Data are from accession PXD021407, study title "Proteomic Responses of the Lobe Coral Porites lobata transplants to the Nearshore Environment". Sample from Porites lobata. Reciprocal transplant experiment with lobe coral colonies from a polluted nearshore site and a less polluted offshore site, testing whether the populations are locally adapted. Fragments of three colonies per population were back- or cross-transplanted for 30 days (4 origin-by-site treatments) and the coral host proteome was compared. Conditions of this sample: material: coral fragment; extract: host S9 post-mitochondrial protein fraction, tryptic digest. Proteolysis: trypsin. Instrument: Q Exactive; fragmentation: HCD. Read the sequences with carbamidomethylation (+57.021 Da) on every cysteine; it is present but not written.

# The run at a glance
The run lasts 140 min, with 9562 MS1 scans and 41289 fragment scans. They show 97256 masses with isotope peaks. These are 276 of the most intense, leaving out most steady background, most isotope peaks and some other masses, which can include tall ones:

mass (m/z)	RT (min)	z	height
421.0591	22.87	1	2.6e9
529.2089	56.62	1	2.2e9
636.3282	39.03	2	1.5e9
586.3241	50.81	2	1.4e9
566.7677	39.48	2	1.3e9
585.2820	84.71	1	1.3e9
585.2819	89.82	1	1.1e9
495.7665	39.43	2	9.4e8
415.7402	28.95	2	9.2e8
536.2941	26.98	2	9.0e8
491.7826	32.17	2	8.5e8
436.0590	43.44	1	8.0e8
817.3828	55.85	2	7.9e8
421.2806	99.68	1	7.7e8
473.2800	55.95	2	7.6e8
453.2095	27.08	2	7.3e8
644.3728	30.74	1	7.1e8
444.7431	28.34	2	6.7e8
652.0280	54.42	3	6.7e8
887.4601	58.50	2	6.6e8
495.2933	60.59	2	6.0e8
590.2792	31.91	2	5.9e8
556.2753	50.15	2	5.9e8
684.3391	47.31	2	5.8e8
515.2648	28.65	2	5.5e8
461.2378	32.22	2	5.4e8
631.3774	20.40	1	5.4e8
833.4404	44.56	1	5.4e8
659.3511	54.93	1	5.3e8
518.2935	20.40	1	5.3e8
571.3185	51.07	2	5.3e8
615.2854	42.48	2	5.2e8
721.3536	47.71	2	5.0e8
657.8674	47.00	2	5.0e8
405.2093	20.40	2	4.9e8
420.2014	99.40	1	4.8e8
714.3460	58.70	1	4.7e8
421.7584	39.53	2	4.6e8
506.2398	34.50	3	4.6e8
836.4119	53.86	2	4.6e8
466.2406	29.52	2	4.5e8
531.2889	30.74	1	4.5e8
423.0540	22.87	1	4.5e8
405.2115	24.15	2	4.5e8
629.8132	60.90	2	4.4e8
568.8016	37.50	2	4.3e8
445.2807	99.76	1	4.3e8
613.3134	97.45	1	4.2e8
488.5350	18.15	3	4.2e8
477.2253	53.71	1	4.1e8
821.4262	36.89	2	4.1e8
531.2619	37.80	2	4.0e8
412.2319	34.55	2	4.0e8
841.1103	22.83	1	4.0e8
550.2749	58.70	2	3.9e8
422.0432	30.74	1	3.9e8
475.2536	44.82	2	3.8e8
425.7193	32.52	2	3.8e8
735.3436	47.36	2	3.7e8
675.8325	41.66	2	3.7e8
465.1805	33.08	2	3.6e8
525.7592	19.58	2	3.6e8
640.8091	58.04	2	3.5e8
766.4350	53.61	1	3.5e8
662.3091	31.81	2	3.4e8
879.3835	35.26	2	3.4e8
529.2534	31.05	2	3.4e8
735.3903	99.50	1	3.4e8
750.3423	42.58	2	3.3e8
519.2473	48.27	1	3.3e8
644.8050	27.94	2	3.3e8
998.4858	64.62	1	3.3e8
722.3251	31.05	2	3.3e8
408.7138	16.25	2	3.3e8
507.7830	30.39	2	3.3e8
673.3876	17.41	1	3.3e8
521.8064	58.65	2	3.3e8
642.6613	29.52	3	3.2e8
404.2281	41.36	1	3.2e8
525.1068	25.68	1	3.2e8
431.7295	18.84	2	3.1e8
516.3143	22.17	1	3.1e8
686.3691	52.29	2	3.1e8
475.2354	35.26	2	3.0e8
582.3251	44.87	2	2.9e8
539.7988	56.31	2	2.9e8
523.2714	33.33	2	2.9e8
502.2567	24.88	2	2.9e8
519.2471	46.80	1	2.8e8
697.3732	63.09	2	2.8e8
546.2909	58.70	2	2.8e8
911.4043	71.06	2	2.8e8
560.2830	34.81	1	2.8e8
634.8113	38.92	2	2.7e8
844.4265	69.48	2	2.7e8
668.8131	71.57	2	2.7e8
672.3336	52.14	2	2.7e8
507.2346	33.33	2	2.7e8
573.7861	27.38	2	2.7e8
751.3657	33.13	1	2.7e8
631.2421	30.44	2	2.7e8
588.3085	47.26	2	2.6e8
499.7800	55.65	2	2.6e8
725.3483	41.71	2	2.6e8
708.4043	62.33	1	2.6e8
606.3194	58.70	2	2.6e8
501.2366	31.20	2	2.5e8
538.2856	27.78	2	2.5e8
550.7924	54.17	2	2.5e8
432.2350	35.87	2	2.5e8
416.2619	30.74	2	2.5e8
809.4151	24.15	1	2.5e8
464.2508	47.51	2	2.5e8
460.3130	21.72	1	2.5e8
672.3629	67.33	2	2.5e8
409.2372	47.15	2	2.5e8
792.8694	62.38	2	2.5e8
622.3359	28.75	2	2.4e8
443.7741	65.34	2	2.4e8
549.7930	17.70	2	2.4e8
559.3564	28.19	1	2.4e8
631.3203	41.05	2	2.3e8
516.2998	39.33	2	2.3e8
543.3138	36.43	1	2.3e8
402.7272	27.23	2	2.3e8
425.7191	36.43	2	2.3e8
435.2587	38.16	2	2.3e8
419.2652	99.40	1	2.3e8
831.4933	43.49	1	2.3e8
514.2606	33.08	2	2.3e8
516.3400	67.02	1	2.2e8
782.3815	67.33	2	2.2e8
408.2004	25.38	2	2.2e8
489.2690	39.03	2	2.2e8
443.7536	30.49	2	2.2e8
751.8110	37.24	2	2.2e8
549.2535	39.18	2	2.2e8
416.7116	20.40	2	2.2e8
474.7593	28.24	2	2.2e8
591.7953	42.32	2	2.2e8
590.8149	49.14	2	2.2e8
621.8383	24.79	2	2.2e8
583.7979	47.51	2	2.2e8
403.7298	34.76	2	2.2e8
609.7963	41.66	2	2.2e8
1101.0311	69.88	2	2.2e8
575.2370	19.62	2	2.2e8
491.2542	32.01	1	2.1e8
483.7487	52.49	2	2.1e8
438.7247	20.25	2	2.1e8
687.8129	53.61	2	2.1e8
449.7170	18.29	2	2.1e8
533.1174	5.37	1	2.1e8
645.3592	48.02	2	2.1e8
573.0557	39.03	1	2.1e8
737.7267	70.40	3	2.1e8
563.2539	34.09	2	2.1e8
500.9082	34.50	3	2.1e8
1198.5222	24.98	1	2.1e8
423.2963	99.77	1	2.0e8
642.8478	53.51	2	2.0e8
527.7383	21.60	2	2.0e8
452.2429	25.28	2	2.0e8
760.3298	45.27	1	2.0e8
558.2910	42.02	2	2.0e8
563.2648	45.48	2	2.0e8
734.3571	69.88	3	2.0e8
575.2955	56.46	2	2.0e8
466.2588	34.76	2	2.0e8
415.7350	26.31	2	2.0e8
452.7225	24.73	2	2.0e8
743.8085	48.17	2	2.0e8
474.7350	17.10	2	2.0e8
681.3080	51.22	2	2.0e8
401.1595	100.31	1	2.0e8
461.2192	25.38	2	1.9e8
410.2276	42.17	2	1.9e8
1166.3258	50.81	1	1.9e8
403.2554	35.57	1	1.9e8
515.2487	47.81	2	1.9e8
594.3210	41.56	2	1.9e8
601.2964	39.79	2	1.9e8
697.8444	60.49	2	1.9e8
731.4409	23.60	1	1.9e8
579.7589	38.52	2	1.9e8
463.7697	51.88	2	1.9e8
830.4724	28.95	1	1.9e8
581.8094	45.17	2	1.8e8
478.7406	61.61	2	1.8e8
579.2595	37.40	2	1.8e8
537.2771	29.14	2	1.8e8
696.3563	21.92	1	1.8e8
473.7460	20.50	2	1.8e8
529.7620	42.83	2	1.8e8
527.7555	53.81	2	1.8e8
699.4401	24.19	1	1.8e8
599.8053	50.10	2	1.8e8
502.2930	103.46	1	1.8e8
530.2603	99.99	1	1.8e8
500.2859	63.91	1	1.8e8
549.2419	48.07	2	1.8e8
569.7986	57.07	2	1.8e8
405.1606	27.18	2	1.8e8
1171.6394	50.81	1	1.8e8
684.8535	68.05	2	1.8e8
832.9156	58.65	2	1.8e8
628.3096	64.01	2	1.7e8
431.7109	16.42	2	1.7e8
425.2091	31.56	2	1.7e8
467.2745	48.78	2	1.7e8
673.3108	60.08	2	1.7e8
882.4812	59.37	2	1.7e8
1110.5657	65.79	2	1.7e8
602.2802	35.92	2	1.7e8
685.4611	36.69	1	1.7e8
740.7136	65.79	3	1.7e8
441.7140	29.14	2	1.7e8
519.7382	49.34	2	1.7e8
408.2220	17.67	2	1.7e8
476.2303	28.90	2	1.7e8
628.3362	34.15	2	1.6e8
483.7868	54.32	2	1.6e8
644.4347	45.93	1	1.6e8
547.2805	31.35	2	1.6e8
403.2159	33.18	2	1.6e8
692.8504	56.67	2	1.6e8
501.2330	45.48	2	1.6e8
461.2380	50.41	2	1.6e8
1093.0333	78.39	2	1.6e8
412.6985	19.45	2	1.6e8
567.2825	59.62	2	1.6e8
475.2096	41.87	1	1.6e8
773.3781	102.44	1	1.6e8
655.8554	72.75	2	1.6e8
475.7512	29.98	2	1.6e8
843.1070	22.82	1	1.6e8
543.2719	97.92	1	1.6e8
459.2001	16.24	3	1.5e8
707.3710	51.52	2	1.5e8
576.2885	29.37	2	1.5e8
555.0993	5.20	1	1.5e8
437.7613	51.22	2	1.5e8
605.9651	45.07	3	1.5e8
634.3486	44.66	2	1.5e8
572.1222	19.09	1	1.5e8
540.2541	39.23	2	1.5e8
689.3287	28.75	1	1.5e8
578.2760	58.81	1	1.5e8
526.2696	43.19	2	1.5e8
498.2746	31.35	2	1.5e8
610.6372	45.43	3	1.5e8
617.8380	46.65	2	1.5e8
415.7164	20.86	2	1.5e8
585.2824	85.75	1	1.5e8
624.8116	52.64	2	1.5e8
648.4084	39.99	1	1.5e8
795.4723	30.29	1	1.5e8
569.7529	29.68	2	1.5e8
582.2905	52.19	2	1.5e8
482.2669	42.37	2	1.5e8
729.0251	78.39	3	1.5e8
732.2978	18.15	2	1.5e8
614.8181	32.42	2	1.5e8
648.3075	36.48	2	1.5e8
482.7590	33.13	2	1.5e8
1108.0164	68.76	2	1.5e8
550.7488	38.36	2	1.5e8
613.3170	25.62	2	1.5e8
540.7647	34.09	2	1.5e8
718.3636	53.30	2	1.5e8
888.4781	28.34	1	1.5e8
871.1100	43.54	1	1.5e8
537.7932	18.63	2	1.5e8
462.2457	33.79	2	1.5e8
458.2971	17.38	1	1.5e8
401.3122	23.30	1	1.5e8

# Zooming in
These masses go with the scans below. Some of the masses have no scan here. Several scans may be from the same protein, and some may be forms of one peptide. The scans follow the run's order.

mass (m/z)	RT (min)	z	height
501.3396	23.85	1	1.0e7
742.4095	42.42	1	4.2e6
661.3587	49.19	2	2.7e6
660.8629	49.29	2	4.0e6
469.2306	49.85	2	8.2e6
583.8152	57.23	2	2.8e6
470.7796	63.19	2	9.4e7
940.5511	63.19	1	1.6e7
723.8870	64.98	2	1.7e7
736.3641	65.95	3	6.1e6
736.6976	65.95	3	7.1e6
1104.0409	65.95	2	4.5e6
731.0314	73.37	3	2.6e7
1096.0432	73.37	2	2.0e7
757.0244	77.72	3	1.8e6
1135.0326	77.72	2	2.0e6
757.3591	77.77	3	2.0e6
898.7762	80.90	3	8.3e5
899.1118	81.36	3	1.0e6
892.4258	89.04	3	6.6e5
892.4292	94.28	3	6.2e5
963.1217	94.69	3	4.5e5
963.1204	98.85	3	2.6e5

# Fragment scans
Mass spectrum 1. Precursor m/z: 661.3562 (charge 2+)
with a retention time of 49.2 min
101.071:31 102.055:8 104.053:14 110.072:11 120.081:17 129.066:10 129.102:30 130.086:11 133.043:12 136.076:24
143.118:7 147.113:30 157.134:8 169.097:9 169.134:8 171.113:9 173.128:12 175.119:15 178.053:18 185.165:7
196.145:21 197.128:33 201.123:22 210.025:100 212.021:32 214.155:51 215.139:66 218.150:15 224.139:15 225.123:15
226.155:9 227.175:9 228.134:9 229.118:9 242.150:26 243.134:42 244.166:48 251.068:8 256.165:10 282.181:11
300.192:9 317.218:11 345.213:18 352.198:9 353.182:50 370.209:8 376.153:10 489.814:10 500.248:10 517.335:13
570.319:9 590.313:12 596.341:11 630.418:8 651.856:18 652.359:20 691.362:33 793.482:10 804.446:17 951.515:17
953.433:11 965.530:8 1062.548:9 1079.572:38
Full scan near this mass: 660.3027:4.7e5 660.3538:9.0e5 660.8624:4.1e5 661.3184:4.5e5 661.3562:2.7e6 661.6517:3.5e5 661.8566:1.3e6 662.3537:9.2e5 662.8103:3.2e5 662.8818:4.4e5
Top candidate: QIQFITSSATPK via the M+1 peak
Confidence: 0.90
Peak assignments: 147.113 -> y1; 244.166 -> y2; 345.213 -> y3; 590.313 -> y6; 691.362 -> y7; 804.446 -> y8; 951.515 -> y9; 1079.572 -> y10; 242.150 -> b2; 370.209 -> b3; 129.102 -> y1-H2O; 130.086 -> y1-NH3; 226.155 -> y2-H2O; 1062.548 -> y10-NH3; 224.139 -> b2-H2O; 225.123 -> b2-NH3; 352.198 -> b3-H2O; 353.182 -> b3-NH3; 500.248 -> b4-NH3; 101.071 -> a1; 214.155 -> a2; 651.856 -> p-H2O++; 197.128 -> IT-H2O internal; 215.139 -> IT internal; 120.081 -> imm. F; 652.359 -> p-H2O++ M+1

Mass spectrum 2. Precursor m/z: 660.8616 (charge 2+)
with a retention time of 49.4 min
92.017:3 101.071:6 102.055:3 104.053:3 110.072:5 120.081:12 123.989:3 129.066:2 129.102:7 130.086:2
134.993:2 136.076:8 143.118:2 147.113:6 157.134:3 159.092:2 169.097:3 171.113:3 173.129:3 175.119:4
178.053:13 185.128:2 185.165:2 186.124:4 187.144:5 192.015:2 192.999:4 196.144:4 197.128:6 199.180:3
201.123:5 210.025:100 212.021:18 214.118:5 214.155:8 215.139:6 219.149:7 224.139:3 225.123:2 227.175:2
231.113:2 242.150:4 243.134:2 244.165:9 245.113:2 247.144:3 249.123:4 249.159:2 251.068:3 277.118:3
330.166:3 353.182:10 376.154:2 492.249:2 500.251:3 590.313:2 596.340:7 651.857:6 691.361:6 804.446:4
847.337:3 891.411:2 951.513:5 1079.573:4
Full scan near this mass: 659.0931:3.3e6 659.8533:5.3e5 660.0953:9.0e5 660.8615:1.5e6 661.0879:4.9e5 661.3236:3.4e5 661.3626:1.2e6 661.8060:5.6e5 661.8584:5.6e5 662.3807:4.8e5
Top candidate: QIQFITSSATPK
Confidence: 0.99
Peak assignments: 147.113 -> y1; 244.165 -> y2; 590.313 -> y6; 691.361 -> y7; 804.446 -> y8; 951.513 -> y9; 1079.573 -> y10; 242.150 -> b2; 129.102 -> y1-H2O; 130.086 -> y1-NH3; 224.139 -> b2-H2O; 225.123 -> b2-NH3; 353.182 -> b3-NH3; 500.251 -> b4-NH3; 101.071 -> a1; 214.155 -> a2; 651.857 -> p-H2O++; 120.081 -> imm. F

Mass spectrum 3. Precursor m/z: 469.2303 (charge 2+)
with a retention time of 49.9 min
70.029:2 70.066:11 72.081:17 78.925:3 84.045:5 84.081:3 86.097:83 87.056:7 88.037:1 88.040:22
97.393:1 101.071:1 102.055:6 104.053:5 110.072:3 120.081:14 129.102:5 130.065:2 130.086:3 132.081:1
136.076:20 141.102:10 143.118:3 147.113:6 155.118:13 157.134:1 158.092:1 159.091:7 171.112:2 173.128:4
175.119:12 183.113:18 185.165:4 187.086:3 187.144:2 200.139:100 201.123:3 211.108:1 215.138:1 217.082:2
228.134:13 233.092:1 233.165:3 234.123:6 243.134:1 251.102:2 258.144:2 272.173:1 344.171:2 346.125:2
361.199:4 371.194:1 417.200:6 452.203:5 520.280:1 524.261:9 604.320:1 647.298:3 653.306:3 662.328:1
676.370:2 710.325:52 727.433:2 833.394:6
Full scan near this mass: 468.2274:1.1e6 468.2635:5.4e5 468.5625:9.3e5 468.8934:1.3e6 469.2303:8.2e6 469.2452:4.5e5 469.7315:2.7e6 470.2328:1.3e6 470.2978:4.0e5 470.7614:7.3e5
Top candidate: NIGEYWR
Confidence: 0.99
Peak assignments: 175.119 -> y1; 361.199 -> y2; 524.261 -> y3; 653.306 -> y4; 710.325 -> y5; 228.134 -> b2; 158.092 -> y1-NH3; 344.171 -> y2-NH3; 211.108 -> b2-NH3; 87.056 -> a1; 200.139 -> a2; 143.118 -> IG-CO internal; 171.112 -> IG internal; 84.045 -> imm. E-H2O; 86.097 -> imm. L/I; 102.055 -> imm. E; 136.076 -> imm. Y; 159.091 -> imm. W

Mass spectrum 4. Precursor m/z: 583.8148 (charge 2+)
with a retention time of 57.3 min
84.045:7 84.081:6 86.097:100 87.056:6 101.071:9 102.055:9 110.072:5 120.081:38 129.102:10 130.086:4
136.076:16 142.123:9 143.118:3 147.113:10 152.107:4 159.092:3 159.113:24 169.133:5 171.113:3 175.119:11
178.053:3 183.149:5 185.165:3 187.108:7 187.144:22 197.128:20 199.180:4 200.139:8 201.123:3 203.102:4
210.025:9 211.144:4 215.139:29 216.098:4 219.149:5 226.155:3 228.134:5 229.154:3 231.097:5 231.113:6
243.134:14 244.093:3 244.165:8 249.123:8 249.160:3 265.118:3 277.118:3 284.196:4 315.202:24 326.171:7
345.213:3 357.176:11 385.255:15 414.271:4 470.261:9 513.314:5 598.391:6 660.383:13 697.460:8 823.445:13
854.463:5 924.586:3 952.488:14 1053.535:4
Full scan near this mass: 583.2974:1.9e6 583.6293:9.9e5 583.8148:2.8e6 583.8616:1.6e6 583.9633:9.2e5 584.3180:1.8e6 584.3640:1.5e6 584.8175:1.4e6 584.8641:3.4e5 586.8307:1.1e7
Top candidate: LTEYFQPLR
Confidence: 0.99
Peak assignments: 175.119 -> y1; 385.255 -> y3; 513.314 -> y4; 660.383 -> y5; 823.445 -> y6; 952.488 -> y7; 1053.535 -> y8; 215.139 -> b2; 197.128 -> b2-H2O; 326.171 -> b3-H2O; 187.144 -> a2; 183.149 -> PL-CO internal; 203.102 -> TE-CO internal; 211.144 -> PL internal; 231.097 -> TE internal; 84.045 -> imm. E-H2O; 86.097 -> imm. L/I; 101.071 -> imm. Q; 102.055 -> imm. E; 120.081 -> imm. F; 136.076 -> imm. Y

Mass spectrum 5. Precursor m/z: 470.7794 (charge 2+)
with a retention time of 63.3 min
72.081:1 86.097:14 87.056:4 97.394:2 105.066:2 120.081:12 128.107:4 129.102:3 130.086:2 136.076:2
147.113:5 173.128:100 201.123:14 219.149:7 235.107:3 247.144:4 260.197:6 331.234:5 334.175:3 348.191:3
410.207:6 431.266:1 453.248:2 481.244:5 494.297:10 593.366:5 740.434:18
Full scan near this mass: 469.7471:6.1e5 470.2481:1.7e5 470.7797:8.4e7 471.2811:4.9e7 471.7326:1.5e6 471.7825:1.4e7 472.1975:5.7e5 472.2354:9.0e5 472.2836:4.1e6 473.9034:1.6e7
Top candidate: SIFVYALK
Confidence: 0.99
Peak assignments: 147.113 -> y1; 260.197 -> y2; 331.234 -> y3; 494.297 -> y4; 593.366 -> y5; 740.434 -> y6; 201.123 -> b2; 348.191 -> b3; 129.102 -> y1-H2O; 130.086 -> y1-NH3; 173.128 -> a2; 219.149 -> FV-CO internal; 235.107 -> YA internal; 247.144 -> FV internal; 334.175 -> VYA internal; 410.207 -> FVY internal; 481.244 -> FVYA internal; 72.081 -> imm. V; 86.097 -> imm. L/I; 120.081 -> imm. F; 136.076 -> imm. Y

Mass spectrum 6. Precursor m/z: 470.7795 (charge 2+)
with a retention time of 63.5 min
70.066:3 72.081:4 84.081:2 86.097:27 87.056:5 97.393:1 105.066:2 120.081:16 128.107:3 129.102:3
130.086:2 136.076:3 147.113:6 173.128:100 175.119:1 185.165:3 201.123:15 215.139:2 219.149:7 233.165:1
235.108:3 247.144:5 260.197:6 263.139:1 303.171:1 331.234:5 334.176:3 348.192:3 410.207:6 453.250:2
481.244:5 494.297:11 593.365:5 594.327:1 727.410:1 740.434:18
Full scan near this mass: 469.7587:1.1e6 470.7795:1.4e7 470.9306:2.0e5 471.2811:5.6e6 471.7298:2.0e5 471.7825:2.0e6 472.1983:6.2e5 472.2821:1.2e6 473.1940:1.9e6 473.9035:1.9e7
The same precursor as scan 5 and at about the same time. Recurring here: that scan's b2, b3, y1, y2, y3, y4, y5 and y6.
Top candidate: SIFVYALK
Confidence: 0.99
Peak assignments: 147.113 -> y1; 260.197 -> y2; 331.234 -> y3; 494.297 -> y4; 593.365 -> y5; 740.434 -> y6; 201.123 -> b2; 348.192 -> b3; 129.102 -> y1-H2O; 130.086 -> y1-NH3; 173.128 -> a2; 219.149 -> FV-CO internal; 235.108 -> YA internal; 247.144 -> FV internal; 263.139 -> VY internal; 334.176 -> VYA internal; 410.207 -> FVY internal; 481.244 -> FVYA internal; 72.081 -> imm. V; 84.081 -> imm. K-NH3; 86.097 -> imm. L/I; 120.081 -> imm. F; 136.076 -> imm. Y

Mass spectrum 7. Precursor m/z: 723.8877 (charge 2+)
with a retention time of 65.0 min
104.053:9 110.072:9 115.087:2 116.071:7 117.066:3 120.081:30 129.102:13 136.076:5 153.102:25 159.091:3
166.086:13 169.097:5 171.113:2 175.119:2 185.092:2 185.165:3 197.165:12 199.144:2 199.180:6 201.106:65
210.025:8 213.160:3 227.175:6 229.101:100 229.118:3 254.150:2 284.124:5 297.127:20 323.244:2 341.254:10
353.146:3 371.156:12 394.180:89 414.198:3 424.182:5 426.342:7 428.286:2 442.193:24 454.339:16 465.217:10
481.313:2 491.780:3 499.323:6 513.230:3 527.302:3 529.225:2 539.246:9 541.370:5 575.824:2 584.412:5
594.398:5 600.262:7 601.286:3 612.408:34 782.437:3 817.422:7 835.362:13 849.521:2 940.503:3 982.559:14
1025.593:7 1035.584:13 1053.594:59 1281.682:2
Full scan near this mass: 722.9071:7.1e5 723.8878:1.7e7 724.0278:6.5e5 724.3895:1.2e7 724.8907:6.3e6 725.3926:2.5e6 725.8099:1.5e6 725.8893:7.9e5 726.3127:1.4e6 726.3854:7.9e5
Top candidate: KVIISAPSADAPMF
Confidence: 0.99
Peak assignments: 166.086 -> y1; 297.127 -> y2; 394.180 -> y3; 465.217 -> y4; 835.362 -> y8; 341.254 -> b3; 454.339 -> b4; 541.370 -> b5; 612.408 -> b6; 982.559 -> b10; 491.780 -> b10++; 1053.594 -> b11; 527.302 -> b11++; 575.824 -> b12++; 1281.682 -> b13; 323.244 -> b3-H2O; 594.398 -> b6-H2O; 849.521 -> b9-H2O; 1035.584 -> b11-H2O; 426.342 -> a4; 584.412 -> a6; 1025.593 -> a11; 169.097 -> AP internal; 185.092 -> PS internal; 185.165 -> VI-CO internal; 199.180 -> II-CO internal; 201.106 -> PM-CO internal; 213.160 -> VI internal; 227.175 -> II internal; 229.101 -> PM internal; 284.124 -> DAP internal; 371.156 -> PSAD internal; 442.193 -> PSADA internal; 539.246 -> PSADAP internal; 104.053 -> imm. M; 120.081 -> imm. F

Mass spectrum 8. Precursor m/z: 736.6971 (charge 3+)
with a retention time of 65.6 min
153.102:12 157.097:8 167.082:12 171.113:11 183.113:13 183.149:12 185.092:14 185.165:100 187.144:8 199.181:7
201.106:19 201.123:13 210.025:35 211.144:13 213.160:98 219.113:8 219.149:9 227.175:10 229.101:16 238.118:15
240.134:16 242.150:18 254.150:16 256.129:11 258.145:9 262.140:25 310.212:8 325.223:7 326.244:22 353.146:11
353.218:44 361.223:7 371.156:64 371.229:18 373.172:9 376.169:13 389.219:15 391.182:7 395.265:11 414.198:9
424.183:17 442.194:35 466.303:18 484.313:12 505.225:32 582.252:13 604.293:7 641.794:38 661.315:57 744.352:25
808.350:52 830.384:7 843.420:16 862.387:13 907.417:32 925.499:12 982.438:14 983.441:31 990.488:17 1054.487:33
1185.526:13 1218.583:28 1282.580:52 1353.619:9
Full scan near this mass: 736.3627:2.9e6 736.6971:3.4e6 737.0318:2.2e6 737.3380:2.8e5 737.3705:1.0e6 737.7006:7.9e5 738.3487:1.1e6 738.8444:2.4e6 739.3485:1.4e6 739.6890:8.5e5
Top candidate: VIISAPSADAPMFVM[Oxidation]GVNEDK via the M+1 peak
Confidence: 0.99
Peak assignments: 262.140 -> y2; 391.182 -> y3; 505.225 -> y4; 604.293 -> y5; 661.315 -> y6; 808.350 -> y7; 907.417 -> y8; 1054.487 -> y9; 1185.526 -> y10; 1282.580 -> y11; 641.794 -> y11++; 1353.619 -> y12; 862.387 -> y16++; 213.160 -> b2; 326.244 -> b3; 484.313 -> b5; 925.499 -> b10; 373.172 -> y3-H2O; 744.352 -> y7-CH4SO; 843.420 -> y8-CH4SO; 990.488 -> y9-CH4SO; 1218.583 -> y11-CH4SO; 830.384 -> y16-CH4SO++; 395.265 -> b4-H2O; 466.303 -> b5-H2O; 185.165 -> a2; 157.097 -> GV internal; 167.082 -> PS-H2O internal; 183.113 -> IS-H2O internal; 185.092 -> PS internal; 199.181 -> II-CO internal; 201.106 -> PM-CO internal; 201.123 -> IS internal; 227.175 -> II internal; 229.101 -> PM internal; 238.118 -> SAP-H2O internal; 256.129 -> SAP internal; 371.156 -> PSAD internal; 376.169 -> PMF internal; 442.194 -> PSADA internal

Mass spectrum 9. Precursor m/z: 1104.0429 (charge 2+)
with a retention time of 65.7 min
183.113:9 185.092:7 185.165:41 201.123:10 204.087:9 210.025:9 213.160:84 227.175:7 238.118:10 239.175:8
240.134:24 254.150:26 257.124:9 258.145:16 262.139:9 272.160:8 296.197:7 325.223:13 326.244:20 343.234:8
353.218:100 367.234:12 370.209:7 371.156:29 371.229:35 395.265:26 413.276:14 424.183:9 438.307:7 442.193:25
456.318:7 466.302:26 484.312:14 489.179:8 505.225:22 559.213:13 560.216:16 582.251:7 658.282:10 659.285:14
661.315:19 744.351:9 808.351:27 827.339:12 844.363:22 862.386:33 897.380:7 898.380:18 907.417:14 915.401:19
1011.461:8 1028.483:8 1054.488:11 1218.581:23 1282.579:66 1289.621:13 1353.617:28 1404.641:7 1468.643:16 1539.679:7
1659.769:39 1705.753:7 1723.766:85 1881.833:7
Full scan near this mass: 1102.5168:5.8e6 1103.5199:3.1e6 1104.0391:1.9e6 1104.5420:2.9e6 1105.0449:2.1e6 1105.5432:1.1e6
Top candidate: VIISAPSADAPMFVM[Oxidation]GVNEDK
Confidence: 0.99
Peak assignments: 262.139 -> y2; 505.225 -> y4; 661.315 -> y6; 808.351 -> y7; 907.417 -> y8; 1054.488 -> y9; 1282.579 -> y11; 1353.617 -> y12; 1468.643 -> y13; 1539.679 -> y14; 1723.766 -> y16; 862.386 -> y16++; 1881.833 -> y18; 213.160 -> b2; 326.244 -> b3; 413.276 -> b4; 484.312 -> b5; 744.351 -> y7-CH4SO; 1218.581 -> y11-CH4SO; 1289.621 -> y12-CH4SO; 1404.641 -> y13-CH4SO; 1659.769 -> y16-CH4SO; 1705.753 -> y16-H2O; 395.265 -> b4-H2O; 466.302 -> b5-H2O; 185.165 -> a2; 456.318 -> a5; 183.113 -> IS-H2O internal; 185.092 -> PS internal; 201.123 -> IS internal; 227.175 -> II internal; 254.150 -> ISA-H2O internal; 272.160 -> ISA internal; 371.156 -> PSAD internal; 442.193 -> PSADA internal

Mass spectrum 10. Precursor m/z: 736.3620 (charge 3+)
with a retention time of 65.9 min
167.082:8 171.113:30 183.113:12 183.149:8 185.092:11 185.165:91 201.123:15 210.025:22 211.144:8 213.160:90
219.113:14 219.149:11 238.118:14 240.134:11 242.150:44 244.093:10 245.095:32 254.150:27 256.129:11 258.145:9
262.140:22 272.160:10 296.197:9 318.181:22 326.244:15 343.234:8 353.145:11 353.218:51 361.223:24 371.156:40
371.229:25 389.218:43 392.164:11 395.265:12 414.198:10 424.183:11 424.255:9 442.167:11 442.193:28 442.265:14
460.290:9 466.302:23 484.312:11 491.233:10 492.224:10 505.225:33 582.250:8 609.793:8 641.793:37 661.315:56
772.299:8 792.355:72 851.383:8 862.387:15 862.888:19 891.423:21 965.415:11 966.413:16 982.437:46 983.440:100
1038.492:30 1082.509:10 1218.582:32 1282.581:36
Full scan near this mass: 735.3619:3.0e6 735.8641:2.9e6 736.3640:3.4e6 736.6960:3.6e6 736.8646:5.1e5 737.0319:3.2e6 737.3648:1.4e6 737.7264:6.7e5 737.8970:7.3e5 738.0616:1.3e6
Same neutral mass as scan 9, in a different charge state and at about the same time. A modification may sit on another residue here, which would move the fragments between the two sites. Shared peaks include scan 9's b2, b3, b5, y2, y4, y6, y11 and y16++.
Top candidate: VIISAPSADAPM[Oxidation]FVMGVNEDK
Confidence: 0.99
Peak assignments: 262.140 -> y2; 505.225 -> y4; 661.315 -> y6; 792.355 -> y7; 891.423 -> y8; 1038.492 -> y9; 1282.581 -> y11; 641.793 -> y11++; 862.387 -> y16++; 213.160 -> b2; 326.244 -> b3; 484.312 -> b5; 1218.582 -> y11-CH4SO; 609.793 -> y11-CH4SO++; 395.265 -> b4-H2O; 466.302 -> b5-H2O; 185.165 -> a2; 238.118 -> SAP-H2O internal; 254.150 -> ISA-H2O internal; 256.129 -> SAP internal; 272.160 -> ISA internal; 371.156 -> PSAD internal; 392.164 -> PM[Oxidation]F internal; 442.193 -> PSADA internal; 491.233 -> PM[Oxidation]FV internal; 862.888 -> y16++ M+1

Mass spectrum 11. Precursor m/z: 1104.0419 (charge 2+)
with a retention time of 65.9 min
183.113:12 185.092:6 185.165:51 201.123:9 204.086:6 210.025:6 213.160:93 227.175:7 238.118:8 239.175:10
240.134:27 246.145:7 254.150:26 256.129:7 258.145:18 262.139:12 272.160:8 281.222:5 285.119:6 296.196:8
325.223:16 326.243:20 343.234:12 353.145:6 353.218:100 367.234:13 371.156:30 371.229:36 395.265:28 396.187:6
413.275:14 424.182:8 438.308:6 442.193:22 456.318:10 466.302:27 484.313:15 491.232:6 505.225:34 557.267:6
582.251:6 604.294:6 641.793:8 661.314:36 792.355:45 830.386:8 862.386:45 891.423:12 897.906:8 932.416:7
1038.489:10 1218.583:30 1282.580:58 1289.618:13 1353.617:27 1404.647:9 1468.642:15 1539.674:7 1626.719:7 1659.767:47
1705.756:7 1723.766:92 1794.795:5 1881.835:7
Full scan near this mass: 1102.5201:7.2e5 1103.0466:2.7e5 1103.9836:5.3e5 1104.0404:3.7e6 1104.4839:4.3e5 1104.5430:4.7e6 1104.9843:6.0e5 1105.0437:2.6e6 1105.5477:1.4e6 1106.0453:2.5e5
The same precursor as scan 9 and at about the same time. A modification may sit on another residue here, which would move the fragments between the two sites. The peaks in common include that scan's y6, y11, y12, y13, y14, y16, y16++ and y18.
Top candidate: VIISAPSADAPM[Oxidation]FVMGVNEDK
Confidence: 0.99
Peak assignments: 262.139 -> y2; 505.225 -> y4; 604.294 -> y5; 661.314 -> y6; 792.355 -> y7; 891.423 -> y8; 1038.489 -> y9; 1282.580 -> y11; 641.793 -> y11++; 1353.617 -> y12; 1468.642 -> y13; 1539.674 -> y14; 1626.719 -> y15; 1723.766 -> y16; 862.386 -> y16++; 1794.795 -> y17; 897.906 -> y17++; 1881.835 -> y18; 213.160 -> b2; 326.243 -> b3; 413.275 -> b4; 484.313 -> b5; 1218.583 -> y11-CH4SO; 1289.618 -> y12-CH4SO; 1404.647 -> y13-CH4SO; 1659.767 -> y16-CH4SO; 1705.756 -> y16-H2O; 830.386 -> y16-CH4SO++; 932.416 -> y18-H2O++; 395.265 -> b4-H2O; 466.302 -> b5-H2O; 185.165 -> a2; 456.318 -> a5; 183.113 -> IS-H2O internal; 185.092 -> PS internal; 201.123 -> IS internal; 227.175 -> II internal; 238.118 -> SAP-H2O internal; 254.150 -> ISA-H2O internal; 256.129 -> SAP internal; 272.160 -> ISA internal; 371.156 -> PSAD internal; 442.193 -> PSADA internal; 491.232 -> PM[Oxidation]FV internal

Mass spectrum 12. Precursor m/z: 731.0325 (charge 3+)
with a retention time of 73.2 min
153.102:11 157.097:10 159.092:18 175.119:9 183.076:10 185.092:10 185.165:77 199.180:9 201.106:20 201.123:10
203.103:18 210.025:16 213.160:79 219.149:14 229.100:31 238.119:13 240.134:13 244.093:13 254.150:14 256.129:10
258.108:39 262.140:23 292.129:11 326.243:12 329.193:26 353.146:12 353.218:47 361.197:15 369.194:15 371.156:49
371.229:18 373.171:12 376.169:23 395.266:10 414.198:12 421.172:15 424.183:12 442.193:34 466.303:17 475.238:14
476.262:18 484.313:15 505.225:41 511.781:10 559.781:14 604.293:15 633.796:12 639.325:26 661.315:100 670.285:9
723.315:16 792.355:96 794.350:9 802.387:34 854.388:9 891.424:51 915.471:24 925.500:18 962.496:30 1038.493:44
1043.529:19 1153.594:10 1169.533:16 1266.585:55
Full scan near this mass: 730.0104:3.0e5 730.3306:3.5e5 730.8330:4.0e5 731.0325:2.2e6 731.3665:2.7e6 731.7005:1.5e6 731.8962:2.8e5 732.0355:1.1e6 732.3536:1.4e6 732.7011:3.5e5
Against scan 10, the neutral mass is about 15.99 Da lighter. Recurring here: scan 10's b3, b5, y2, y4, y6, y7, y8 and y9. Moved by the same mass, divided by the ion's charge: that scan's y11 to 1266.585, y11++ to 633.796, y16++ to 854.388.
Top candidate: VIISAPSADAPMFVMGVNEDK
Confidence: 0.99
Peak assignments: 262.140 -> y2; 505.225 -> y4; 604.293 -> y5; 661.315 -> y6; 792.355 -> y7; 891.424 -> y8; 1038.493 -> y9; 1169.533 -> y10; 1266.585 -> y11; 633.796 -> y11++; 854.388 -> y16++; 213.160 -> b2; 326.243 -> b3; 484.313 -> b5; 925.500 -> b10; 1153.594 -> b12; 373.171 -> y3-H2O; 395.266 -> b4-H2O; 466.303 -> b5-H2O; 185.165 -> a2; 157.097 -> GV internal; 185.092 -> PS internal; 201.106 -> PM-CO internal; 201.123 -> IS internal; 229.100 -> PM internal; 238.119 -> SAP-H2O internal; 244.093 -> NE internal; 256.129 -> SAP internal; 258.108 -> ADA internal; 371.156 -> PSAD internal; 376.169 -> PMF internal; 442.193 -> PSADA internal; 475.238 -> PMFV internal

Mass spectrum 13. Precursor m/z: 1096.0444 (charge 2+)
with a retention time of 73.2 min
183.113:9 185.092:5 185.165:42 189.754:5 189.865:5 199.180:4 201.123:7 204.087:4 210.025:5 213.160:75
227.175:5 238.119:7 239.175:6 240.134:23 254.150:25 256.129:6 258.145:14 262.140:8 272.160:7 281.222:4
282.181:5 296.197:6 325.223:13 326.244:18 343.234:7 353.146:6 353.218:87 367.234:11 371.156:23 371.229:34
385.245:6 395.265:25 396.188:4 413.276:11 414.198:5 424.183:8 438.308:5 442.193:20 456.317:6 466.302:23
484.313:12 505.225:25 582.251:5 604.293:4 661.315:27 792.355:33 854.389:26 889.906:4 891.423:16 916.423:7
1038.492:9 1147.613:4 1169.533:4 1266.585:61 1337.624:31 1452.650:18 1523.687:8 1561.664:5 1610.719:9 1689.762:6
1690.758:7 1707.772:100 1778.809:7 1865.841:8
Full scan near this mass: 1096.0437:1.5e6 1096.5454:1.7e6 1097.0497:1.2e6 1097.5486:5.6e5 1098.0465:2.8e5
Same neutral mass as scan 12, at another charge and at about the same time. Recurring here: scan 12's y5, y6, y7, y8, y9, y10, y11 and y16++.
Top candidate: VIISAPSADAPMFVMGVNEDK
Confidence: 0.99
Peak assignments: 262.140 -> y2; 505.225 -> y4; 604.293 -> y5; 661.315 -> y6; 792.355 -> y7; 891.423 -> y8; 1038.492 -> y9; 1169.533 -> y10; 1266.585 -> y11; 1337.624 -> y12; 1452.650 -> y13; 1523.687 -> y14; 1610.719 -> y15; 1707.772 -> y16; 854.389 -> y16++; 1778.809 -> y17; 889.906 -> y17++; 1865.841 -> y18; 213.160 -> b2; 326.244 -> b3; 413.276 -> b4; 484.313 -> b5; 1689.762 -> y16-H2O; 1690.758 -> y16-NH3; 395.265 -> b4-H2O; 466.302 -> b5-H2O; 185.165 -> a2; 456.317 -> a5; 183.113 -> IS-H2O internal; 185.092 -> PS internal; 199.180 -> II-CO internal; 201.123 -> IS internal; 227.175 -> II internal; 238.119 -> SAP-H2O internal; 254.150 -> ISA-H2O internal; 256.129 -> SAP internal; 272.160 -> ISA internal; 371.156 -> PSAD internal; 385.245 -> IISA internal; 442.193 -> PSADA internal

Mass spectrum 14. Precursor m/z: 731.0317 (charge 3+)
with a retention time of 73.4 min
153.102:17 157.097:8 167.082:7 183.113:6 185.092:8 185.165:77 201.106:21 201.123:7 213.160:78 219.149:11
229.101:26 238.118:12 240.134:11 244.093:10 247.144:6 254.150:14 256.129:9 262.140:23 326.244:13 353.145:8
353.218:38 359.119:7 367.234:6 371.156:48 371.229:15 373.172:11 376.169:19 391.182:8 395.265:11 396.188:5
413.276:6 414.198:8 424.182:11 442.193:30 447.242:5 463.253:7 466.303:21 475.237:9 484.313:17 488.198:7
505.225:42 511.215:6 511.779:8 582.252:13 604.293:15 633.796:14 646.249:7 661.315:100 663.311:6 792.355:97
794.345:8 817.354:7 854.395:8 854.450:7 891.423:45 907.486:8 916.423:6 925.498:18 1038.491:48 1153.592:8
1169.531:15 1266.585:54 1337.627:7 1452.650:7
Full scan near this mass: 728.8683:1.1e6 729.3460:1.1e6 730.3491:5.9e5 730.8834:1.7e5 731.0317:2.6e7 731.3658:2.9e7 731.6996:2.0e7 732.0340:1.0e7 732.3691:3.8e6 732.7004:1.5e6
The same neutral mass as scan 13, at another charge and at about the same time. Recurring here: scan 13's y7, y8, y9, y10, y11, y12, y13 and y16++.
Top candidate: VIISAPSADAPMFVMGVNEDK
Confidence: 0.99
Peak assignments: 262.140 -> y2; 391.182 -> y3; 505.225 -> y4; 604.293 -> y5; 661.315 -> y6; 792.355 -> y7; 891.423 -> y8; 1038.491 -> y9; 1169.531 -> y10; 1266.585 -> y11; 633.796 -> y11++; 1337.627 -> y12; 1452.650 -> y13; 854.395 -> y16++; 213.160 -> b2; 326.244 -> b3; 413.276 -> b4; 484.313 -> b5; 925.498 -> b10; 1153.592 -> b12; 373.172 -> y3-H2O; 488.198 -> y4-NH3; 395.265 -> b4-H2O; 466.303 -> b5-H2O; 907.486 -> b10-H2O; 185.165 -> a2; 157.097 -> GV internal; 167.082 -> PS-H2O internal; 183.113 -> IS-H2O internal; 185.092 -> PS internal; 201.106 -> PM-CO internal; 201.123 -> IS internal; 219.149 -> FV-CO internal; 229.101 -> PM internal; 238.118 -> SAP-H2O internal; 244.093 -> NE internal; 247.144 -> FV internal; 256.129 -> SAP internal; 359.119 -> NED internal; 371.156 -> PSAD internal; 376.169 -> PMF internal; 442.193 -> PSADA internal; 475.237 -> PMFV internal

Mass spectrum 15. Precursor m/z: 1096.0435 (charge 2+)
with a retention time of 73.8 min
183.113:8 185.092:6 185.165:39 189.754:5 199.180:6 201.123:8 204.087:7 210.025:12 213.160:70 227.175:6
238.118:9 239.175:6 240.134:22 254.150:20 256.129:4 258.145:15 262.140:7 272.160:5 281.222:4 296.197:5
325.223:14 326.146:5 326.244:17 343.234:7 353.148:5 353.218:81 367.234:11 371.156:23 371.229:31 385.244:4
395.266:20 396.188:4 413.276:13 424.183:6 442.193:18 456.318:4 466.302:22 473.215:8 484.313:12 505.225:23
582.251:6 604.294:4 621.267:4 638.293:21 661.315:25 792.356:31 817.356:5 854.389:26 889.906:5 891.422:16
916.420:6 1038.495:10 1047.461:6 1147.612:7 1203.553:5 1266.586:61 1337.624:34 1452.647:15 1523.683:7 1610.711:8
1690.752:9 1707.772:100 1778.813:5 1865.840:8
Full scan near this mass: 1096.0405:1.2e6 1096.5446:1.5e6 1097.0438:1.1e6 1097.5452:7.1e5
Same neutral mass as scan 14, at another charge and at about the same time. The peaks in common include that scan's y6, y7, y8, y9, y11, y12, y13 and y16++.
Top candidate: VIISAPSADAPMFVMGVNEDK
Confidence: 0.99
Peak assignments: 262.140 -> y2; 505.225 -> y4; 604.294 -> y5; 661.315 -> y6; 792.356 -> y7; 891.422 -> y8; 1038.495 -> y9; 1266.586 -> y11; 1337.624 -> y12; 1452.647 -> y13; 1523.683 -> y14; 1610.711 -> y15; 1707.772 -> y16; 854.389 -> y16++; 1778.813 -> y17; 889.906 -> y17++; 1865.840 -> y18; 213.160 -> b2; 326.244 -> b3; 413.276 -> b4; 484.313 -> b5; 1690.752 -> y16-NH3; 395.266 -> b4-H2O; 466.302 -> b5-H2O; 185.165 -> a2; 456.318 -> a5; 183.113 -> IS-H2O internal; 185.092 -> PS internal; 199.180 -> II-CO internal; 201.123 -> IS internal; 227.175 -> II internal; 238.118 -> SAP-H2O internal; 254.150 -> ISA-H2O internal; 256.129 -> SAP internal; 272.160 -> ISA internal; 371.156 -> PSAD internal; 385.244 -> IISA internal; 442.193 -> PSADA internal

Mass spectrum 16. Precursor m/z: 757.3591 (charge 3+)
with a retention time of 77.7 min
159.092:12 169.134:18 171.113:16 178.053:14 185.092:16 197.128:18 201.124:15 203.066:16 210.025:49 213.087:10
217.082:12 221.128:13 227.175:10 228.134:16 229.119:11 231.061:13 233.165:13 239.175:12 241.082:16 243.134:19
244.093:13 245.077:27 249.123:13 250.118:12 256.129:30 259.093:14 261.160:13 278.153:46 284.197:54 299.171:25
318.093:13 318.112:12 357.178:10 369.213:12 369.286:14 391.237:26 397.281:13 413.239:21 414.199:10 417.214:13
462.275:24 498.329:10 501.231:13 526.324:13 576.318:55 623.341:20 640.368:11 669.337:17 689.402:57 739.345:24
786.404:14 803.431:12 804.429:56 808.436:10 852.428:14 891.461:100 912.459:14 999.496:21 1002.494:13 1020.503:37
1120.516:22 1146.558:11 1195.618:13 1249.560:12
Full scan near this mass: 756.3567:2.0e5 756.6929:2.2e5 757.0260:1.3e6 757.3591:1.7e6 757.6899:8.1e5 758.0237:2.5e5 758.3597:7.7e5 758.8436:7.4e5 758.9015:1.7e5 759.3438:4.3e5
Top candidate: IGLLENYSDDEESDINALMK via the M+1 peak
Confidence: 0.99
Peak assignments: 278.153 -> y2; 391.237 -> y3; 462.275 -> y4; 576.318 -> y5; 689.402 -> y6; 804.429 -> y7; 891.461 -> y8; 1020.503 -> y9; 171.113 -> b2; 284.197 -> b3; 397.281 -> b4; 526.324 -> b5; 640.368 -> b6; 803.431 -> b7; 1120.516 -> b10; 1249.560 -> b11; 1002.494 -> y9-H2O; 623.341 -> b6-NH3; 786.404 -> b7-NH3; 369.286 -> a4; 498.329 -> a5; 201.124 -> DI-CO internal; 203.066 -> SD internal; 217.082 -> ES internal; 227.175 -> LL internal; 228.134 -> IN internal; 229.119 -> DI internal; 231.061 -> DD internal; 241.082 -> EE-H2O internal; 243.134 -> LE internal; 244.093 -> EN internal; 245.077 -> DE internal; 259.093 -> EE internal; 299.171 -> INA internal; 318.093 -> SDD internal; 357.178 -> LEN internal; 413.239 -> GLLE internal; 414.199 -> DINA internal

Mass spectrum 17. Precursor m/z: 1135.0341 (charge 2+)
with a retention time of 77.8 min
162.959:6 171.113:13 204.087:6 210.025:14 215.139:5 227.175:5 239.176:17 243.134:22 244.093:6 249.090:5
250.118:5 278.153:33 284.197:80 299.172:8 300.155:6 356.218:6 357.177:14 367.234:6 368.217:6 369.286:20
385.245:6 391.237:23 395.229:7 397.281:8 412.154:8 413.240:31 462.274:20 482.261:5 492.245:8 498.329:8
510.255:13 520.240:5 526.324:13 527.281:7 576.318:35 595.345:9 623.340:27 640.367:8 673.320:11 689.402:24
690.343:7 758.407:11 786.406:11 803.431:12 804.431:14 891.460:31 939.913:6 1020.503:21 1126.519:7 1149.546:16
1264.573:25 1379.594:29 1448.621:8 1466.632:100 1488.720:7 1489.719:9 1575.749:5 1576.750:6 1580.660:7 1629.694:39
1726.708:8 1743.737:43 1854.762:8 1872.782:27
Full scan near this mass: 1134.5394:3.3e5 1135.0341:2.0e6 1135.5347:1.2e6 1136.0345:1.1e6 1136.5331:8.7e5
Top candidate: IGLLENYSDDEESDINALMK
Confidence: 0.99
Peak assignments: 278.153 -> y2; 391.237 -> y3; 462.274 -> y4; 576.318 -> y5; 689.402 -> y6; 804.431 -> y7; 891.460 -> y8; 1020.503 -> y9; 1149.546 -> y10; 1264.573 -> y11; 1379.594 -> y12; 1466.632 -> y13; 1629.694 -> y14; 1743.737 -> y15; 1872.782 -> y16; 171.113 -> b2; 284.197 -> b3; 397.281 -> b4; 526.324 -> b5; 640.367 -> b6; 803.431 -> b7; 1580.660 -> b14; 1726.708 -> y15-NH3; 1854.762 -> y16-H2O; 623.340 -> b6-NH3; 786.406 -> b7-NH3; 369.286 -> a4; 498.329 -> a5; 1126.519 -> p-NH3++; 215.139 -> LE-CO internal; 227.175 -> LL internal; 243.134 -> LE internal; 244.093 -> EN internal; 299.172 -> INA internal; 356.218 -> LLE internal; 357.177 -> LEN internal; 413.240 -> GLLE internal; 520.240 -> LENY internal

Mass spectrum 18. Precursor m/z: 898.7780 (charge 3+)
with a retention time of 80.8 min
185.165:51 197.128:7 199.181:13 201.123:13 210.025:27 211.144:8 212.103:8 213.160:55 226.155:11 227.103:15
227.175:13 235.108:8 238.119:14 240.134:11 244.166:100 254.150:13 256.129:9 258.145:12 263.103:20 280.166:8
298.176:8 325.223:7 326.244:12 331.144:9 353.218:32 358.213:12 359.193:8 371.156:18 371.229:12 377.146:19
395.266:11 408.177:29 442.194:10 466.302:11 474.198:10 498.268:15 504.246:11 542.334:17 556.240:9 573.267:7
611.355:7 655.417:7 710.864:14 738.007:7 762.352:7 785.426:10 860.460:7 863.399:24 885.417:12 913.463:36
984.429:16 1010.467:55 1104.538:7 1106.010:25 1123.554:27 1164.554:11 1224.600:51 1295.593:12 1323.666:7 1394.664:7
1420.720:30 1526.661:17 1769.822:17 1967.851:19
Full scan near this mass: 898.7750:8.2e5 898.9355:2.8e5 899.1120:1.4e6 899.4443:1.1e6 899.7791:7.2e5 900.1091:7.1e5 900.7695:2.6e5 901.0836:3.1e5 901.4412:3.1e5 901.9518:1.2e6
Compared with scan 12, this peptide measures about 503.24 Da heavier. Shared peaks include that scan's b2 and b3. Moved by the same mass, divided by the ion's charge: scan 12's y6 to 1164.554 (y10 here), y7 to 1295.593 (y11 here), y8 to 1394.664 (y12 here), y11 to 1769.822 (y15 here), y11++ to 885.417 (y15++ here).
Top candidate: VIISAPSADAPMFVMGVNEDKYDPK
Confidence: 0.90
Peak assignments: 244.166 -> y2; 359.193 -> y3; 1164.554 -> y10; 1295.593 -> y11; 1394.664 -> y12; 1769.822 -> y15; 885.417 -> y15++; 1106.010 -> y20++; 213.160 -> b2; 326.244 -> b3; 226.155 -> y2-H2O; 504.246 -> y4-H2O; 395.266 -> b4-H2O; 466.302 -> b5-H2O; 185.165 -> a2; 238.119 -> SAP-H2O internal; 256.129 -> SAP internal; 371.156 -> PSAD internal; 442.194 -> PSADA internal

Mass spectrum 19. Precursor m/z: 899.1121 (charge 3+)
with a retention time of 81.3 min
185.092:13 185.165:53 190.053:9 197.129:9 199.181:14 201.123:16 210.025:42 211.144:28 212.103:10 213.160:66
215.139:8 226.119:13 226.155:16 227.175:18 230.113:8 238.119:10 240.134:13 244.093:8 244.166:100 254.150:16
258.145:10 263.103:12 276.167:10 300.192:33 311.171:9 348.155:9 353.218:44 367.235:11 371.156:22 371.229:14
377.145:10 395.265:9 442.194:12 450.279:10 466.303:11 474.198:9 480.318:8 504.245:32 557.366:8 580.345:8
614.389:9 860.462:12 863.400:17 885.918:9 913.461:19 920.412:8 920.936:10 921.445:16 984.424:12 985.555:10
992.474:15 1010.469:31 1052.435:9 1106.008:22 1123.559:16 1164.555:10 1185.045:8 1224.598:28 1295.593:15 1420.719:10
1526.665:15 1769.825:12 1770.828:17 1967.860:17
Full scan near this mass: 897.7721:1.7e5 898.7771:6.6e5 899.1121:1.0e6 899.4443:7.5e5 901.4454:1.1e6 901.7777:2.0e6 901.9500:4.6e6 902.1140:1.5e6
Top candidate: VIISAPSADAPMFVMGVNEDKYDPK via the M+1 peak
Confidence: 0.90
Peak assignments: 244.166 -> y2; 1164.555 -> y10; 1295.593 -> y11; 1769.825 -> y15; 920.936 -> y16++; 1106.008 -> y20++; 1185.045 -> y22++; 213.160 -> b2; 226.155 -> y2-H2O; 504.245 -> y4-H2O; 395.265 -> b4-H2O; 466.303 -> b5-H2O; 185.165 -> a2; 371.156 -> PSAD internal; 442.194 -> PSADA internal; 921.445 -> y16++ M+1; 1770.828 -> y15 M+1

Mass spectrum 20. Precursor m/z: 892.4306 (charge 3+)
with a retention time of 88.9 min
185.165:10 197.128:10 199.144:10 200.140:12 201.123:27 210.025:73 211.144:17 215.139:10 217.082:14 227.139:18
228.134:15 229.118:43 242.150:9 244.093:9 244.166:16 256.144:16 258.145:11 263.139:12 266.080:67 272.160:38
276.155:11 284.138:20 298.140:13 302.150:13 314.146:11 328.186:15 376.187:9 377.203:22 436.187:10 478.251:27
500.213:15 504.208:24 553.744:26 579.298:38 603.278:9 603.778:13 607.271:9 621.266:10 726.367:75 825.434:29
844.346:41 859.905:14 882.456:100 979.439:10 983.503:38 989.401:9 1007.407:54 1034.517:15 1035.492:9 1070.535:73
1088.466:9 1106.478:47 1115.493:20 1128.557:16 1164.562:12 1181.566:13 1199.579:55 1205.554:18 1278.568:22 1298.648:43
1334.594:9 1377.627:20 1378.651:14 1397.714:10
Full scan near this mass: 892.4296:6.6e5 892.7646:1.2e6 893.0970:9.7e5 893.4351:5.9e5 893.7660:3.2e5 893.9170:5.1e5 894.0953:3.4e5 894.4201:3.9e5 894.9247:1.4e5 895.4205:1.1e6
Top candidate: SAIPWSESGAEYVVESTGVFTTTEK
Confidence: 0.99
Peak assignments: 276.155 -> y2; 377.203 -> y3; 478.251 -> y4; 579.298 -> y5; 726.367 -> y6; 825.434 -> y7; 882.456 -> y8; 983.503 -> y9; 1070.535 -> y10; 1199.579 -> y11; 1298.648 -> y12; 1397.714 -> y13; 272.160 -> b3; 1115.493 -> b11; 1278.568 -> b12; 1377.627 -> b13; 258.145 -> y2-H2O; 1181.566 -> y11-H2O; 244.166 -> a3; 199.144 -> VV internal; 201.123 -> VE-CO internal; 211.144 -> IP internal; 217.082 -> SE internal; 229.118 -> VE internal; 256.144 -> PW-CO internal; 263.139 -> YV internal; 284.138 -> PW internal; 328.186 -> VVE internal; 500.213 -> PWSE internal

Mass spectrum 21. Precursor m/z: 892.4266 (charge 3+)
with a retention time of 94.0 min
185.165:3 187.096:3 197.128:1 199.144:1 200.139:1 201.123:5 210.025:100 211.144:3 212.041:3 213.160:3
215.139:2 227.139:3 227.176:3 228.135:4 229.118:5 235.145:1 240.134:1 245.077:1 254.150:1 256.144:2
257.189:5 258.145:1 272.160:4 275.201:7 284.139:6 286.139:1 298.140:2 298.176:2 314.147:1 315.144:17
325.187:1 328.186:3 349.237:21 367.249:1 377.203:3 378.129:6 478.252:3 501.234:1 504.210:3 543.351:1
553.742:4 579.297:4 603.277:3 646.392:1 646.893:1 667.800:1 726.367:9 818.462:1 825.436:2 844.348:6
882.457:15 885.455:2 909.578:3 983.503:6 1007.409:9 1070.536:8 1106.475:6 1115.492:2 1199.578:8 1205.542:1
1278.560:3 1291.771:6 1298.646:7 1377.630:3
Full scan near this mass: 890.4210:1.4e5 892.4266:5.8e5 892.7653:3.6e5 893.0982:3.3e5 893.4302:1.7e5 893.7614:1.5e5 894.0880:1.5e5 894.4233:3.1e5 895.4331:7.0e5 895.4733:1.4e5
The same precursor as scan 20, but 5 min later. The peaks in common include that scan's y5, y6, y7, y8, y9, y10, y11 and y12.
Top candidate: SAIPWSESGAEYVVESTGVFTTTEK
Confidence: 0.98
Peak assignments: 377.203 -> y3; 478.252 -> y4; 579.297 -> y5; 726.367 -> y6; 825.436 -> y7; 882.457 -> y8; 983.503 -> y9; 1070.536 -> y10; 1199.578 -> y11; 1298.646 -> y12; 272.160 -> b3; 1115.492 -> b11; 1278.560 -> b12; 1377.630 -> b13; 258.145 -> y2-H2O; 254.150 -> b3-H2O; 328.186 -> VVE internal

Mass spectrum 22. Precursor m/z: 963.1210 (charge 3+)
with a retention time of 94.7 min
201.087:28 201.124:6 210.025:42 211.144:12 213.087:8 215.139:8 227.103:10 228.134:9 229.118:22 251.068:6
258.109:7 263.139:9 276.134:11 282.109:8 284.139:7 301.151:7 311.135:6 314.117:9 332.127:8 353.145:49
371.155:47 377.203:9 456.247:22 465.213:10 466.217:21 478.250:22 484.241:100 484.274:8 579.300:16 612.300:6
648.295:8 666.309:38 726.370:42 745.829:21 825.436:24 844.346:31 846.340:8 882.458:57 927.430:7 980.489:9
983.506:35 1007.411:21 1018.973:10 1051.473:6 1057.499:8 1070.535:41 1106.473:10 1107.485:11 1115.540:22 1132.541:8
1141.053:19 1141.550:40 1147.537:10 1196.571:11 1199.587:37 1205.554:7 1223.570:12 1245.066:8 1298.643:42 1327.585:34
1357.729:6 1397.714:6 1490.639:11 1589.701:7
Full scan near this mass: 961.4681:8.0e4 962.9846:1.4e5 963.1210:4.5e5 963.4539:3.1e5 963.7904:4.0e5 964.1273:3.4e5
Compared with scan 20, this peptide measures about 212.07 Da heavier. Shared peaks include that scan's y6, y7, y8, y9, y10, y11, y12 and y13. Moved by the same mass: that scan's b3 to 484.241 (b5 here), b11 to 1327.585 (b13 here), b12 to 1490.639 (b14 here), b13 to 1589.701 (b15 here).
Top candidate: DPSAIPWSESGAEYVVESTGVFTTTEK
Confidence: 0.99
Peak assignments: 377.203 -> y3; 478.250 -> y4; 579.300 -> y5; 726.370 -> y6; 825.436 -> y7; 882.458 -> y8; 983.506 -> y9; 1070.535 -> y10; 1199.587 -> y11; 1298.643 -> y12; 1397.714 -> y13; 213.087 -> b2; 371.155 -> b4; 484.241 -> b5; 1327.585 -> b13; 1490.639 -> b14; 1589.701 -> b15; 282.109 -> b3-H2O; 353.145 -> b4-H2O; 456.247 -> a5; 201.087 -> AE internal; 201.124 -> VE-CO internal; 211.144 -> IP internal; 229.118 -> VE internal; 258.109 -> GAE internal; 263.139 -> YV internal; 284.139 -> PW internal

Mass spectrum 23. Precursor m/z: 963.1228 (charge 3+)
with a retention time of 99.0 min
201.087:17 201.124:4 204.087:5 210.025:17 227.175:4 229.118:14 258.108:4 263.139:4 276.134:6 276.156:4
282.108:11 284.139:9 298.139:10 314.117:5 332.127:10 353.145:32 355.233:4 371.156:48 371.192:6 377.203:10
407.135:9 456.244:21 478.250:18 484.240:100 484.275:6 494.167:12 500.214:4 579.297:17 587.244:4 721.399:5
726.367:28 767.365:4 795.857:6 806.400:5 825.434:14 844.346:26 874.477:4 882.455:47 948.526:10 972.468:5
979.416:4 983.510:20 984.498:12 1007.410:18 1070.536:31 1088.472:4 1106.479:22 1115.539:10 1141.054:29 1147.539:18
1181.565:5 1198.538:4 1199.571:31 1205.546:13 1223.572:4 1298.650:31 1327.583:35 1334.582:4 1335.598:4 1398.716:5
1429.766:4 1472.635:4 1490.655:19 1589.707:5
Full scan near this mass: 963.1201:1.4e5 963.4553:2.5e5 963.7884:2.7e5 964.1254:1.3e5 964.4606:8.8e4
The same precursor as scan 22, but 4 min later. The peaks in common include that scan's y5, y6, y7, y8, y9, y10, y11 and y12.
Top candidate: DPSAIPWSESGAEYVVESTGVFTTTEK
Confidence: 0.99
Peak assignments: 276.156 -> y2; 377.203 -> y3; 478.250 -> y4; 579.297 -> y5; 726.367 -> y6; 825.434 -> y7; 882.455 -> y8; 983.510 -> y9; 1070.536 -> y10; 1199.571 -> y11; 1298.650 -> y12; 371.156 -> b4; 484.240 -> b5; 767.365 -> b7; 1198.538 -> b12; 1327.583 -> b13; 1490.655 -> b14; 1589.707 -> b15; 1181.565 -> y11-H2O; 282.108 -> b3-H2O; 353.145 -> b4-H2O; 1472.635 -> b14-H2O; 456.244 -> a5; 201.087 -> AE internal; 201.124 -> VE-CO internal; 229.118 -> VE internal; 258.108 -> GAE internal; 263.139 -> YV internal; 284.139 -> PW internal; 500.214 -> PWSE internal; 587.244 -> PWSES internal

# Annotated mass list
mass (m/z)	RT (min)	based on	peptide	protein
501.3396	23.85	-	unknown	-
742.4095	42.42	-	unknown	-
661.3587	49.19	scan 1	QIQFITSSATPK via the M+1 peak	Angiotensin-converting enzyme (A0ABN8ND60)
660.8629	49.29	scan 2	QIQFITSSATPK	Angiotensin-converting enzyme (A0ABN8ND60)
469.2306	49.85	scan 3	NIGEYWR	Angiotensin-converting enzyme (A0ABN8ND60)
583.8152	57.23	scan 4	LTEYFQPLR	Angiotensin-converting enzyme (A0ABN8ND60)
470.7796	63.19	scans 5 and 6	SIFVYALK	Glyceraldehyde-3-phosphate dehydrogenase (A0ABN8N263)
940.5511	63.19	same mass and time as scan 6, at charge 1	SIFVYALK	Glyceraldehyde-3-phosphate dehydrogenase (A0ABN8N263)
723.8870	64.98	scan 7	KVIISAPSADAPMF	Glyceraldehyde-3-phosphate dehydrogenase (A0ABN8N263)
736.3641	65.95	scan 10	VIISAPSADAPM[Oxidation]FVMGVNEDK	Glyceraldehyde-3-phosphate dehydrogenase (A0ABN8N263)
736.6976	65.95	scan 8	VIISAPSADAPMFVM[Oxidation]GVNEDK via the M+1 peak	Glyceraldehyde-3-phosphate dehydrogenase (A0ABN8N263)
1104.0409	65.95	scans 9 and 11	VIISAPSADAPMFVM[Oxidation]GVNEDK	Glyceraldehyde-3-phosphate dehydrogenase (A0ABN8N263)
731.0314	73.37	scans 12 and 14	VIISAPSADAPMFVMGVNEDK	Glyceraldehyde-3-phosphate dehydrogenase (A0ABN8N263)
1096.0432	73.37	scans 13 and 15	VIISAPSADAPMFVMGVNEDK	Glyceraldehyde-3-phosphate dehydrogenase (A0ABN8N263)
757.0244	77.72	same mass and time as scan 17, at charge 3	IGLLENYSDDEESDINALMK	Angiotensin-converting enzyme (A0ABN8ND60)
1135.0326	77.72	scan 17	IGLLENYSDDEESDINALMK	Angiotensin-converting enzyme (A0ABN8ND60)
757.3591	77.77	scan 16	IGLLENYSDDEESDINALMK via the M+1 peak	Angiotensin-converting enzyme (A0ABN8ND60)
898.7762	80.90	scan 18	VIISAPSADAPMFVMGVNEDKYDPK	Glyceraldehyde-3-phosphate dehydrogenase (A0ABN8N263)
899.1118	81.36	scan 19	VIISAPSADAPMFVMGVNEDKYDPK via the M+1 peak	Glyceraldehyde-3-phosphate dehydrogenase (A0ABN8N263)
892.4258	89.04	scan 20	SAIPWSESGAEYVVESTGVFTTTEK	Glyceraldehyde-3-phosphate dehydrogenase (A0ABN8N263)
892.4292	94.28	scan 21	SAIPWSESGAEYVVESTGVFTTTEK	Glyceraldehyde-3-phosphate dehydrogenase (A0ABN8N263)
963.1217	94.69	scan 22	DPSAIPWSESGAEYVVESTGVFTTTEK	Glyceraldehyde-3-phosphate dehydrogenase (A0ABN8N263)
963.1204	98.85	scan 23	DPSAIPWSESGAEYVVESTGVFTTTEK	Glyceraldehyde-3-phosphate dehydrogenase (A0ABN8N263)

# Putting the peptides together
- Scans 1, 2, 3, 4, 16 and 17: 4 peptides of Angiotensin-converting enzyme (PLOB_00012602, A0ABN8ND60). These scans cover residues 102-113, 201-207, 413-432 and 575-583 of its 629 residues.
- Scans 5, 6, 7, 8, 9, 10, 11, 12, 13, 14, 15, 18, 19, 20, 21, 22 and 23: 6 peptides of Glyceraldehyde-3-phosphate dehydrogenase (PLOB_00039799, A0ABN8N263). These scans cover residues 122-156 and 167-192 of its 386 residues.